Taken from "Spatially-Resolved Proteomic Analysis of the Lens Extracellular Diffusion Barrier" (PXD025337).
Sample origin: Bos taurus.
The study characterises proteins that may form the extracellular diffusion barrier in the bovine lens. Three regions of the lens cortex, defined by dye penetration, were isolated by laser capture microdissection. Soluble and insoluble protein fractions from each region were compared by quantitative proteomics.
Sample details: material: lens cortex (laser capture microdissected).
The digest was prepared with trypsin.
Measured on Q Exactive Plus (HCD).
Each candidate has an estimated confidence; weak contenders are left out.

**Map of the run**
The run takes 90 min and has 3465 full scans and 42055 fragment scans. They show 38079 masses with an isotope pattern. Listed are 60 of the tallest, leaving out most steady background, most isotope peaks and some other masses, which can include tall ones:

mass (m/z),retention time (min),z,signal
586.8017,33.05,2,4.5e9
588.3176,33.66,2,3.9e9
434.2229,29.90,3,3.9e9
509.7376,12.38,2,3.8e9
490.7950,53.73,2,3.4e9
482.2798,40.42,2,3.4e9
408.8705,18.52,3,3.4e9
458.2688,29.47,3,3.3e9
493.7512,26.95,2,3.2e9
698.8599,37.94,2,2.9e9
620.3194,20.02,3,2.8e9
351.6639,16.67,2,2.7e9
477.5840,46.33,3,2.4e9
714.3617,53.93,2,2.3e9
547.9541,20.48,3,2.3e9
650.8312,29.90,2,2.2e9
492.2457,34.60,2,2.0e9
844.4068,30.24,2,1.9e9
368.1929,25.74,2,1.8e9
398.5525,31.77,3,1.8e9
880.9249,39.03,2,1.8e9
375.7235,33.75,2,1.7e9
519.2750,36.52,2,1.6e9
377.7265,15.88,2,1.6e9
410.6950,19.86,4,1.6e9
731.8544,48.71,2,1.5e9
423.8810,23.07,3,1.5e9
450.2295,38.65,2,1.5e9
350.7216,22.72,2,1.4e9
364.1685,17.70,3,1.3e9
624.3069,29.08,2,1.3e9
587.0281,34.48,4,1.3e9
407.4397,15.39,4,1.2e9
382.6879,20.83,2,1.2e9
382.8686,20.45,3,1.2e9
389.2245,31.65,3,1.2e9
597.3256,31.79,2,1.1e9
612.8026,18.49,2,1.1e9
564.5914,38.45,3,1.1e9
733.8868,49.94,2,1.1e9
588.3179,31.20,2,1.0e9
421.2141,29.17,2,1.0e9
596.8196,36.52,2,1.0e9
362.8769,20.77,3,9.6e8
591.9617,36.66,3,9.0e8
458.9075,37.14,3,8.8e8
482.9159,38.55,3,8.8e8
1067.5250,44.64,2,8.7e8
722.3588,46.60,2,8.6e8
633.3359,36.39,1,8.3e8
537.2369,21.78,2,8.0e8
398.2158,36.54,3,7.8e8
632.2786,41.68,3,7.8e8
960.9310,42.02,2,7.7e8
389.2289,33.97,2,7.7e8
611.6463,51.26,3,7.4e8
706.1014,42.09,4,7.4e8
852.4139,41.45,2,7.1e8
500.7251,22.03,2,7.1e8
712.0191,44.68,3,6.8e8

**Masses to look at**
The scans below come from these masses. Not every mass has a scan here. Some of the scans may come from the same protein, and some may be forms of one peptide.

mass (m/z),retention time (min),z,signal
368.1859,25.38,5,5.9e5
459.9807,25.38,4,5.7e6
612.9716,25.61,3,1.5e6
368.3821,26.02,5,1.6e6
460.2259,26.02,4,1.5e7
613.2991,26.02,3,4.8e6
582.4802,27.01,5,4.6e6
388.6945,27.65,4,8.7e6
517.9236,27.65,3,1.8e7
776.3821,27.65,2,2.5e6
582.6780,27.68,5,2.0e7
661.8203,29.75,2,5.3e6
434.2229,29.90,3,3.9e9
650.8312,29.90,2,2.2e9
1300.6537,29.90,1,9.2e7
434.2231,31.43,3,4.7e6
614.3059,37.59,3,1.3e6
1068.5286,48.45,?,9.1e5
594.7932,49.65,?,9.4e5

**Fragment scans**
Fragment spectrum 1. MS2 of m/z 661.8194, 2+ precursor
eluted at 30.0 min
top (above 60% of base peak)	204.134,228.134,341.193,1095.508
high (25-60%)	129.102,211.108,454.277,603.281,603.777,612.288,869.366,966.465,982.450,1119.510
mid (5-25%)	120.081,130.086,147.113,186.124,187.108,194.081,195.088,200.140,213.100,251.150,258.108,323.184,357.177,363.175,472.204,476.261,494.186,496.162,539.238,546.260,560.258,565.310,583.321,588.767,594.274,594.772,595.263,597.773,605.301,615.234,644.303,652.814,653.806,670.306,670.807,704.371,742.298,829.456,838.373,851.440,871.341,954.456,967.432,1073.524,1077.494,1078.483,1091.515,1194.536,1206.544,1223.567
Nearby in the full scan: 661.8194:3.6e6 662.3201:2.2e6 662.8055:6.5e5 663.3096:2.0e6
Likeliest peptide: VQEDFVEIHGK plus a sodium ion in place of a proton (+21.982 Da), site not determined - 0.90
Ion assignments: 1095.508 is y9, 204.134 is y2, 228.134 is b2, 341.193 is y3, 603.777 is y10-NH3 2+, 211.108 is b2-NH3, 612.288 is y10 2+, 869.366 is b7, 966.465 is y8, 129.102 is y1-H2O, 1119.510 is b9, 603.281 is y10-H2O 2+, 982.450 is b8, 454.277 is y4, 1077.494 is y9-H2O, 652.814 is precursor-H2O 2+, 186.124 is y2-H2O, 195.088 is internal-HG, 494.186 is b4, 954.456 is a8, 1091.515 is a9, 147.113 is y1, 1078.483 is y9-NH3, 560.258 is b9 2+, 583.321 is y5, 1223.567 is y10, 1206.544 is y10-NH3, 357.177 is b3, 829.456 is y7, 588.767 is b10 2+, 120.081 is imm F, 130.086 is y1-NH3, 323.184 is y3-H2O, 251.150 is internal-IH, 200.140 is a2, 187.108 is y2-NH3, 258.108 is internal-QE, 565.310 is y5-H2O

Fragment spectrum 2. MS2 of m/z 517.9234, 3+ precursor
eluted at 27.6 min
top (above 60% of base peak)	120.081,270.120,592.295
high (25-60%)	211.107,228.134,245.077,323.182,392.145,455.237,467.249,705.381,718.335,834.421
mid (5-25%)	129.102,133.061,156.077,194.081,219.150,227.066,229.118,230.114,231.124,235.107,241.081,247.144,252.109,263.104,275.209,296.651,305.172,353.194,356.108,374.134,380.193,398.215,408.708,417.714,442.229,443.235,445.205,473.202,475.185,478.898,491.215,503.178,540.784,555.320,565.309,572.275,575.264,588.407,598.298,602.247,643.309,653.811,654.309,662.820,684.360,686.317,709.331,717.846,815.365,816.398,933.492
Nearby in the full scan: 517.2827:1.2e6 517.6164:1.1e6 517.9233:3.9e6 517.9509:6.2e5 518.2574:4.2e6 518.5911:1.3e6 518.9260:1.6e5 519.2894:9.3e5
Likeliest peptide: VQEDFVEIHGKHN - 0.99
Ion assignments: 120.081 is imm F, 270.120 is y2, 592.295 is y5, 228.134 is b2, 211.107 is b2-NH3, 455.237 is y4, 834.421 is y7, 323.182 is internal-HGK, 245.077 is internal-ED, 392.145 is internal-EDF, 718.335 is b6, 705.381 is y6, 467.249 is y8 2+, 540.784 is y9 2+, 662.820 is y11 2+, 598.298 is y10 2+, 133.061 is y1, 235.107 is internal-DF-CO, 933.492 is y8, 417.714 is y7 2+, 219.150 is internal-FV-CO, 263.104 is internal-DF, 296.651 is y5 2+, 353.194 is y6 2+, 229.118 is internal-VE, 252.109 is y2-H2O, 654.309 is y11-NH3 2+, 653.811 is y11-H2O 2+, 227.066 is internal-ED-H2O, 602.247 is b5-NH3, 408.708 is y7-H2O 2+, 491.215 is internal-EDFV, 575.264 is y5-NH3, 374.134 is internal-EDF-H2O, 398.215 is y3, 247.144 is internal-FV, 717.846 is y12-H2O 2+, 380.193 is internal-EIH

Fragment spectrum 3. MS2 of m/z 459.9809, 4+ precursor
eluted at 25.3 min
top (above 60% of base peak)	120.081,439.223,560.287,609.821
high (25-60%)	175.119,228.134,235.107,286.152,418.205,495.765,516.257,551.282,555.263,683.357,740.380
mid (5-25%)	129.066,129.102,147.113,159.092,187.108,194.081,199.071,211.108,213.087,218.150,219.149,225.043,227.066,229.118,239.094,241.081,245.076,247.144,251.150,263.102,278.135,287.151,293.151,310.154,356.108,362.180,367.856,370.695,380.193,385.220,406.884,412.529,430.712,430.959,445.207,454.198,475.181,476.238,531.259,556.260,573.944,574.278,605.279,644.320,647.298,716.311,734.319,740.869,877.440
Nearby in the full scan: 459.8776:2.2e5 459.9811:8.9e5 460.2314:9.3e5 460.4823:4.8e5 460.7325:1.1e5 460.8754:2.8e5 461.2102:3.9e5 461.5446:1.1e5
Compared with scan 2, the neutral mass is about 285.15 Da heavier. The peaks in common include that scan's b2. Shifted by that mass: scan 2's y1 to 418.205 (y3 here), y2 to 555.263 (y4 here), y3 to 683.357 (y5 here), y4 to 740.380 (y6 here), y5 to 877.440 (y7 here).
Likeliest peptide: VQEDFVEIHGKHNER - 0.99
Ion assignments: 120.081 is imm F, 439.223 is y7 2+, 560.287 is y9 2+, 609.821 is y10 2+, 740.380 is y6, 551.282 is y9-H2O 2+, 418.205 is y3, 495.765 is y8 2+, 286.152 is y2-H2O, 683.357 is y5, 555.263 is y4, 175.119 is y1, 235.107 is internal-DF-CO, 228.134 is b2, 211.108 is b2-NH3, 219.149 is internal-FV-CO, 877.440 is y7, 740.869 is y12 2+, 245.076 is internal-ED, 263.102 is internal-DF, 278.135 is y4 2+, 362.180 is y6-NH3 2+, 293.151 is y7 3+, 370.695 is y6 2+, 229.118 is internal-VE, 227.066 is internal-ED-H2O, 251.150 is internal-IH, 380.193 is internal-EIH, 406.884 is y10 3+, 430.712 is y7-NH3 2+, 454.198 is b4-H2O, 247.144 is internal-FV
Likely interfering peptide: FRPDMEEEEAK/3 at m/z 460.88, with 147.113 is y1, 218.150 is y2, 476.238 is y4, 516.257 is b4, 605.279 is y5, 647.298 is b5, 734.319 is y6

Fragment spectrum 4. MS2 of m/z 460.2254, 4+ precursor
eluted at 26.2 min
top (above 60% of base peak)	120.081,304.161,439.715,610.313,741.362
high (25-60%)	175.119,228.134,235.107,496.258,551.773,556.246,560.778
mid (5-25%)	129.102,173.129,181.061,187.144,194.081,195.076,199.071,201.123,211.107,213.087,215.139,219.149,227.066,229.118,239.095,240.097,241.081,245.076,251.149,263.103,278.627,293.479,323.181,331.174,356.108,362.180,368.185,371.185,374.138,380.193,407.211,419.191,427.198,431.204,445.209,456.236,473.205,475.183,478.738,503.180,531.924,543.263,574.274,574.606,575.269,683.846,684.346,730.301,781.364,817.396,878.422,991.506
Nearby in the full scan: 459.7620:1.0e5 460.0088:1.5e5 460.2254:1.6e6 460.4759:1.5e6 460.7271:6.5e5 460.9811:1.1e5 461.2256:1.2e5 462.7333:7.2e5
Against scan 3, the neutral mass is about 0.98 Da heavier. Shared peaks include that scan's b2 and y1. Shifted by that mass, divided by the ion's charge: that scan's y3 to 419.191, y4 to 556.246, y4 2+ to 278.627, y5 to 684.346, y6 to 741.362.
Likeliest peptide: VQEDFVEIHGKHN[Deamidated]ER - 0.99
Ion assignments: 120.081 is imm F, 304.161 is y2, 439.715 is y7 2+, 741.362 is y6, 610.313 is y10 2+, 560.778 is y9 2+, 496.258 is y8 2+, 551.773 is y9-H2O 2+, 235.107 is internal-DF-CO, 228.134 is b2, 556.246 is y4, 175.119 is y1, 684.346 is y5, 211.107 is b2-NH3, 683.846 is y11 2+, 878.422 is y7, 371.185 is y6 2+, 229.118 is internal-VE, 245.076 is internal-ED, 278.627 is y4 2+, 362.180 is y6-H2O 2+, 407.211 is y10 3+, 227.066 is internal-ED-H2O, 419.191 is y3, 251.149 is internal-IH, 431.204 is y7-NH3 2+, 263.103 is internal-DF, 380.193 is internal-EIH, 323.181 is internal-HGK, 331.174 is y8 3+, 293.479 is y7 3+, 991.506 is y8, 456.236 is y11 3+, 201.123 is internal-VE-CO

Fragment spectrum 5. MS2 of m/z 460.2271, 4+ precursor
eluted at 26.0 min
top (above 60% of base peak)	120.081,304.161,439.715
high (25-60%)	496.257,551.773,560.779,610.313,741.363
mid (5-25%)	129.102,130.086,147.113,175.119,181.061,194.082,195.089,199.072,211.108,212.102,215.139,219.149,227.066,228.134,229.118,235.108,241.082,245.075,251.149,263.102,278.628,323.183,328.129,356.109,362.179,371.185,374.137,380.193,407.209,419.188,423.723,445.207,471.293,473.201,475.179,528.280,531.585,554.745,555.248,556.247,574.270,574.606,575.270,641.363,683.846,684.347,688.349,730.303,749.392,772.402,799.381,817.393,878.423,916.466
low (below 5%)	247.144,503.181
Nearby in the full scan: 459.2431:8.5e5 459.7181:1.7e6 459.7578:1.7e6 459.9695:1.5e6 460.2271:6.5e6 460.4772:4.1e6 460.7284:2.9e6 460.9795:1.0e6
The same precursor as scan 4 and at about the same time. Recurring here: scan 4's y6 2+, y7, y7 2+, y8 2+, y9 2+, y10 2+, y10 3+ and y11 2+.
Likeliest peptide: VQEDFVEIHGKHN[Deamidated]ER - 0.99
Ion assignments: 304.161 is y2, 120.081 is imm F, 439.715 is y7 2+, 741.363 is y6, 560.779 is y9 2+, 610.313 is y10 2+, 496.257 is y8 2+, 551.773 is y9-H2O 2+, 556.247 is y4, 235.108 is internal-DF-CO, 684.347 is y5, 228.134 is b2, 175.119 is y1, 211.108 is b2-NH3, 219.149 is internal-FV-CO, 878.423 is y7, 683.846 is y11 2+, 419.188 is y3, 371.185 is y6 2+, 278.628 is y4 2+, 227.066 is internal-ED-H2O, 245.075 is internal-ED, 229.118 is internal-VE, 362.179 is y6-H2O 2+, 323.183 is internal-HGK, 263.102 is internal-DF, 407.209 is y10 3+, 380.193 is internal-EIH, 251.149 is internal-IH, 195.089 is internal-HG, 247.144 is internal-FV

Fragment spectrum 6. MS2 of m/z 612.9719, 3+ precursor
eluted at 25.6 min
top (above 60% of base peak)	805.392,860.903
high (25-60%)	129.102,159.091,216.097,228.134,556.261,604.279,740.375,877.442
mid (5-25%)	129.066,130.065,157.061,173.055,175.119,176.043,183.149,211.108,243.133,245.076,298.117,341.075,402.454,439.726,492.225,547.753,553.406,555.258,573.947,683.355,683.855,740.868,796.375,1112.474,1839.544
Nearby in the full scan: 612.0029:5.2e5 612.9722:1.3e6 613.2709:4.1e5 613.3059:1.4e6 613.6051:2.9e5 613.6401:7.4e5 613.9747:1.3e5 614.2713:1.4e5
Same neutral mass as scan 3, at another charge and at about the same time. Recurring here: scan 3's b2, y1, y4, y5, y6, y7 and y12 2+.
Likeliest peptide: VQEDFVEIHGKHNER - 0.99
Ion assignments: 805.392 is y13 2+, 860.903 is y14-NH3 2+, 228.134 is b2, 740.375 is y6, 877.442 is y7, 175.119 is y1, 683.355 is y5, 740.868 is y12 2+, 245.076 is internal-ED, 555.258 is y4, 243.133 is internal-EI, 211.108 is b2-NH3, 796.375 is y13-H2O 2+

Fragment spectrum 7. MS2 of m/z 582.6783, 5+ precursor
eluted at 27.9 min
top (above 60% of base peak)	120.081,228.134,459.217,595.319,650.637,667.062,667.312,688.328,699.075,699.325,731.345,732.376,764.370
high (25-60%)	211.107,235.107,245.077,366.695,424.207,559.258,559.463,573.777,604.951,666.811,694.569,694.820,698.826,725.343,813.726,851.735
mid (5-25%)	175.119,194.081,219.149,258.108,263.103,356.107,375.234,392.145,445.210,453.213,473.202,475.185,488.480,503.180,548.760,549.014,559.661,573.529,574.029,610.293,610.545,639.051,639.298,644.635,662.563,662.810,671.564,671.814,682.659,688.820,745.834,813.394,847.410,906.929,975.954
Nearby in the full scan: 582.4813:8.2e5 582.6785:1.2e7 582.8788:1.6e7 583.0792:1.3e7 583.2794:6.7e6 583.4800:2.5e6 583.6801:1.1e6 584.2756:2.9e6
Against scan 5, the neutral mass is about 1071.48 Da heavier. The peaks in common include that scan's b2 and y1. Moved by the same mass, divided by the ion's charge: that scan's y6 2+ to 906.929 (y15 2+ here), y10 3+ to 764.370 (y19 3+ here).
Likeliest peptide: VQEDFVEIHGKHN[Deamidated]ERQDDHGYISR - 0.80 or VQEDFVEIHGKHNERQ[Deamidated]DDHGYISR - 0.15
Ion assignments, assuming the first: 120.081 is imm F, 688.328 is y11 2+, 650.637 is y16 3+, 732.376 is y6, 731.345 is y18 3+, 228.134 is b2, 595.319 is y5, 459.217 is y11 3+, 764.370 is y19 3+, 211.107 is b2-NH3, 604.951 is y15 3+, 813.726 is y20 3+ iso1, 235.107 is internal-DF-CO, 424.207 is y7 2+, 245.077 is internal-ED, 851.735 is y21 3+, 366.695 is y6 2+, 906.929 is y15 2+, 375.234 is y3, 847.410 is y7, 392.145 is internal-EDF, 263.103 is internal-DF, 175.119 is y1, 813.394 is y20 3+, 258.108 is internal-QE, 473.202 is y8-NH3 2+, 745.834 is y12 2+

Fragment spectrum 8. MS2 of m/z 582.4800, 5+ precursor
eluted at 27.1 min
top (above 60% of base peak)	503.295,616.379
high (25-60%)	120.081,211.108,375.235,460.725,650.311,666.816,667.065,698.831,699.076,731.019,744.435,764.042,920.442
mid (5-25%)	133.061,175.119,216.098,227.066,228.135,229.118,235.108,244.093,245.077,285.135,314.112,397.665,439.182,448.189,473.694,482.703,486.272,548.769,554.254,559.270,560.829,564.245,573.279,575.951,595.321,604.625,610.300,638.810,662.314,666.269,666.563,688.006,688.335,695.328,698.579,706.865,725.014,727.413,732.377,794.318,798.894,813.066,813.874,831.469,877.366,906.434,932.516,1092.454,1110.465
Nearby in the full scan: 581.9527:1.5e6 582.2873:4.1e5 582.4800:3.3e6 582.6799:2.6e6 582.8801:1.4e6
Compared with scan 3, the neutral mass is about 1071.47 Da heavier. The peaks in common include that scan's b2 and y1. Shifted by that mass, divided by the ion's charge: that scan's y4 2+ to 813.874 (y13 2+ here), y6 2+ to 906.434 (y15 2+ here), y7 3+ to 650.311 (y16 3+ here), y10 3+ to 764.042 (y19 3+ here).
Likeliest peptide: VQEDFVEIHGKHNERQDDHGYISR - 0.99
Ion assignments: 375.235 is y3, 731.019 is y18 3+, 120.081 is imm F, 764.042 is y19 3+, 650.311 is y16 3+, 211.108 is b2-NH3, 175.119 is y1, 732.377 is y6, 228.135 is b2, 595.321 is y5, 813.874 is y13 2+, 604.625 is y15 3+, 813.066 is y20 3+, 906.434 is y15 2+

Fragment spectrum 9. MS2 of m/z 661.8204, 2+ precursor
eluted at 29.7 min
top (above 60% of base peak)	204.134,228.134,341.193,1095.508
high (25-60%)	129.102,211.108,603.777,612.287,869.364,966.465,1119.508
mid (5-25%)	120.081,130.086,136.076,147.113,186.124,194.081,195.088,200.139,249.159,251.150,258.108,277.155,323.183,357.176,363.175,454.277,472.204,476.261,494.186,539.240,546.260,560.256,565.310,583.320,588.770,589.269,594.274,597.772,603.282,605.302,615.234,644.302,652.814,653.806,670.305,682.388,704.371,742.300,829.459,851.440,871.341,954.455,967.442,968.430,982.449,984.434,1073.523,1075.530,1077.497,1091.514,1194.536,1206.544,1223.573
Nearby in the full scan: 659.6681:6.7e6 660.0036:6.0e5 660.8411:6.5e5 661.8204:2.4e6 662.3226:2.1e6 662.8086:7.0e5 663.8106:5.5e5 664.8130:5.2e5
Same precursor as scan 1 and at about the same time. Shared peaks include that scan's y3, y4, y5, y7, y8, y9, y10 and y10 2+.
Likeliest peptide: VQEDFVEIHGK, carrying a sodium ion in place of a proton (+21.982 Da) at an undetermined site - 0.90
Ion assignments: 204.134 is y2, 1095.508 is y9, 228.134 is b2, 341.193 is y3, 211.108 is b2-NH3, 603.777 is y10-NH3 2+, 612.287 is y10 2+, 869.364 is b7, 966.465 is y8, 129.102 is y1-H2O, 1119.508 is b9, 603.282 is y10-H2O 2+, 454.277 is y4, 982.449 is b8, 1077.497 is y9-H2O, 652.814 is precursor-H2O 2+, 195.088 is internal-HG, 186.124 is y2-H2O, 1091.514 is a9, 583.320 is y5, 494.186 is b4, 120.081 is imm F, 147.113 is y1, 560.256 is b9 2+, 589.269 is b10 2+ iso1, 357.176 is b3, 1223.573 is y10, 565.310 is y5-H2O, 954.455 is a8, 1206.544 is y10-NH3, 130.086 is y1-NH3, 829.459 is y7, 323.183 is y3-H2O, 258.108 is internal-QE, 588.770 is b10 2+, 251.150 is internal-IH, 200.139 is a2, 682.388 is y6

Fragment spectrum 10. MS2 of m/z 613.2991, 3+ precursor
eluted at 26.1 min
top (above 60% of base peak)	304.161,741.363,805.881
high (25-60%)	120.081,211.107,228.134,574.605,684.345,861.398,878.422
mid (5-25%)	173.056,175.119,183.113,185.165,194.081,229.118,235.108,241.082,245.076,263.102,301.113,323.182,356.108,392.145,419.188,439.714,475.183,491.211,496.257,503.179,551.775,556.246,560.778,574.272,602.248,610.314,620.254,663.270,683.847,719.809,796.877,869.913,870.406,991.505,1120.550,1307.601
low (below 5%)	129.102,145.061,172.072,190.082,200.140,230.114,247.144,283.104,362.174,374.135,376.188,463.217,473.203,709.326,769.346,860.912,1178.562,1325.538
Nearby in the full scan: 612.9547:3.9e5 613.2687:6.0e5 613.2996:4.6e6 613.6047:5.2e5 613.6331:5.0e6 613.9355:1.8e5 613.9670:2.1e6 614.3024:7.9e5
Same neutral mass as scan 4, at another charge and at about the same time. Recurring here: scan 4's y6, y7, y7 2+, y8, y8 2+, y9 2+, y10 2+ and y11 2+.
Likeliest peptide: VQEDFVEIHGKHN[Deamidated]ER - 0.99
Ion assignments: 304.161 is y2, 741.363 is y6, 805.881 is y13 2+, 228.134 is b2, 878.422 is y7, 211.107 is b2-NH3, 861.398 is y7-NH3, 120.081 is imm F, 684.345 is y5, 683.847 is y11 2+, 610.314 is y10 2+, 439.714 is y7 2+, 556.246 is y4, 560.778 is y9 2+, 796.877 is y13-H2O 2+, 175.119 is y1, 496.257 is y8 2+, 1120.550 is y9, 991.505 is y8, 245.076 is internal-ED, 392.145 is internal-EDF, 491.211 is internal-EDFV, 551.775 is y9-H2O 2+, 263.102 is internal-DF, 419.188 is y3, 323.182 is internal-HGK, 602.248 is b5-NH3, 235.108 is internal-DF-CO, 869.913 is y14 2+, 229.118 is internal-VE, 860.912 is y14-H2O 2+, 200.140 is a2, 374.135 is internal-EDF-H2O, 247.144 is internal-FV, 362.174 is internal-DFV, 376.188 is internal-FVE

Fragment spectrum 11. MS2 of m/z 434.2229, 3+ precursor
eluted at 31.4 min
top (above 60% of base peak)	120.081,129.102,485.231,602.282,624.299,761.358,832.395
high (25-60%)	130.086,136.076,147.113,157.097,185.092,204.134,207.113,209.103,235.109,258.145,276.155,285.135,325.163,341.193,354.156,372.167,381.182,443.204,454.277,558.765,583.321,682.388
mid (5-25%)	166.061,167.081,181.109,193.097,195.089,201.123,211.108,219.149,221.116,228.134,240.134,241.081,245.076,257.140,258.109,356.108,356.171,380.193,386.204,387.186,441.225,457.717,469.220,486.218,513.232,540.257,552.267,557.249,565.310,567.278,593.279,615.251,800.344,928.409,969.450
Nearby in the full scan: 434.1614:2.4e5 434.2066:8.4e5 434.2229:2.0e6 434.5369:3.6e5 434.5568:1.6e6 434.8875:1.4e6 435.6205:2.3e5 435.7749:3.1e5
Relative to scan 1, this peptide measures about 21.98 Da lighter. Shared peaks include that scan's b2, y1, y2, y3, y4 and y5.
Likeliest peptide: VQEDFVEIHGK - 0.99
Ion assignments: 120.081 is imm F, 129.102 is y1-H2O, 147.113 is y1, 130.086 is y1-NH3, 341.193 is y3, 583.321 is y5, 682.388 is y6, 454.277 is y4, 204.134 is y2, 228.134 is b2, 565.310 is y5-H2O, 380.193 is internal-EIH, 211.108 is b2-NH3, 540.257 is b9-H2O 2+

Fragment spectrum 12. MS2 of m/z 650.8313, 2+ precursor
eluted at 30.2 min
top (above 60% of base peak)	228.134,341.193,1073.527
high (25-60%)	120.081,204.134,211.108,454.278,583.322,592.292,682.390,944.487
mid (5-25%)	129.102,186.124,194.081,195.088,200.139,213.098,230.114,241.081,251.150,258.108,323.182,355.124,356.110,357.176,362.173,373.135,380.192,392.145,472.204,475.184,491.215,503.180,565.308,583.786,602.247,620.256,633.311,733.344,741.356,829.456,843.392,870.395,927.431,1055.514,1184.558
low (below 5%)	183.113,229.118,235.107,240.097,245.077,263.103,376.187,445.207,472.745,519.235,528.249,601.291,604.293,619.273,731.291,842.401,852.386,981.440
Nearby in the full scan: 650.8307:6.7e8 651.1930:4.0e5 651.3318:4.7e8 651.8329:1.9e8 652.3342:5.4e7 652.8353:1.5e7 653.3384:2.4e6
The same neutral mass as scan 11, in a different charge state. Recurring here: scan 11's b2, y2, y3, y4, y5 and y6.
Likeliest peptide: VQEDFVEIHGK - 0.99
Ion assignments: 228.134 is b2, 341.193 is y3, 1073.527 is y9, 211.108 is b2-NH3, 204.134 is y2, 944.487 is y8, 592.292 is y10-H2O 2+, 583.322 is y5, 454.278 is y4, 120.081 is imm F, 682.390 is y6, 829.456 is y7, 1055.514 is y9-H2O, 1184.558 is y10-NH3, 323.182 is y3-H2O, 357.176 is b3, 258.108 is internal-QE, 195.088 is internal-HG, 491.215 is internal-EDFV, 472.204 is b4, 392.145 is internal-EDF, 200.139 is a2, 602.247 is b5-NH3, 251.150 is internal-IH, 373.135 is internal-QED, 565.308 is y5-H2O, 362.173 is internal-DFV, 186.124 is y2-H2O, 230.114 is internal-QE-CO, 129.102 is y1-H2O, 380.192 is internal-EIH, 355.124 is internal-QED-H2O, 245.077 is internal-ED, 263.103 is internal-DF, 472.745 is y8 2+, 619.273 is b5, 240.097 is internal-QE-H2O, 235.107 is internal-DF-CO, 376.187 is internal-FVE, 229.118 is internal-VE, 601.291 is y10 2+

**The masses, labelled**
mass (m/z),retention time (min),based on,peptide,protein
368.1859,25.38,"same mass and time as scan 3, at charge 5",VQEDFVEIHGKHNER,CRYAA
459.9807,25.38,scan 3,VQEDFVEIHGKHNER,CRYAA
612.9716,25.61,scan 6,VQEDFVEIHGKHNER,CRYAA
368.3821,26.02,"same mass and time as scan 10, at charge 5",VQEDFVEIHGKHN[Deamidated]ER,CRYAA
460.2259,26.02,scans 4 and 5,VQEDFVEIHGKHN[Deamidated]ER,CRYAA
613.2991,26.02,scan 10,VQEDFVEIHGKHN[Deamidated]ER,CRYAA
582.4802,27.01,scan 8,VQEDFVEIHGKHNERQDDHGYISR,CRYAA
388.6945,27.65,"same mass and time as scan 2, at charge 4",VQEDFVEIHGKHN,CRYAA
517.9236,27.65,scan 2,VQEDFVEIHGKHN,CRYAA
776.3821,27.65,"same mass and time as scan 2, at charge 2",VQEDFVEIHGKHN,CRYAA
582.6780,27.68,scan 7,VQEDFVEIHGKHN[Deamidated]ERQDDHGYISR (site uncertain),CRYAA
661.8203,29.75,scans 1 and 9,"VQEDFVEIHGK, carrying a sodium ion in place of a proton (+21.982 Da) at an undetermined site",CRYAA
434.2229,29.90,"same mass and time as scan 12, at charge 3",VQEDFVEIHGK,CRYAA
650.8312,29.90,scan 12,VQEDFVEIHGK,CRYAA
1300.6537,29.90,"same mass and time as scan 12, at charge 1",VQEDFVEIHGK,CRYAA
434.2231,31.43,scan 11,VQEDFVEIHGK,CRYAA
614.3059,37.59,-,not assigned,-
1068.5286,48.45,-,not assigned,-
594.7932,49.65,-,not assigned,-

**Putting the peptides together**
- Scans 1, 2, 3, 4, 5, 6, 7, 8, 9, 10, 11 and 12: 4 peptides of Alpha-crystallin A chain (CRYAA, P02470). These scans cover residues 89-112 of its 173 residues.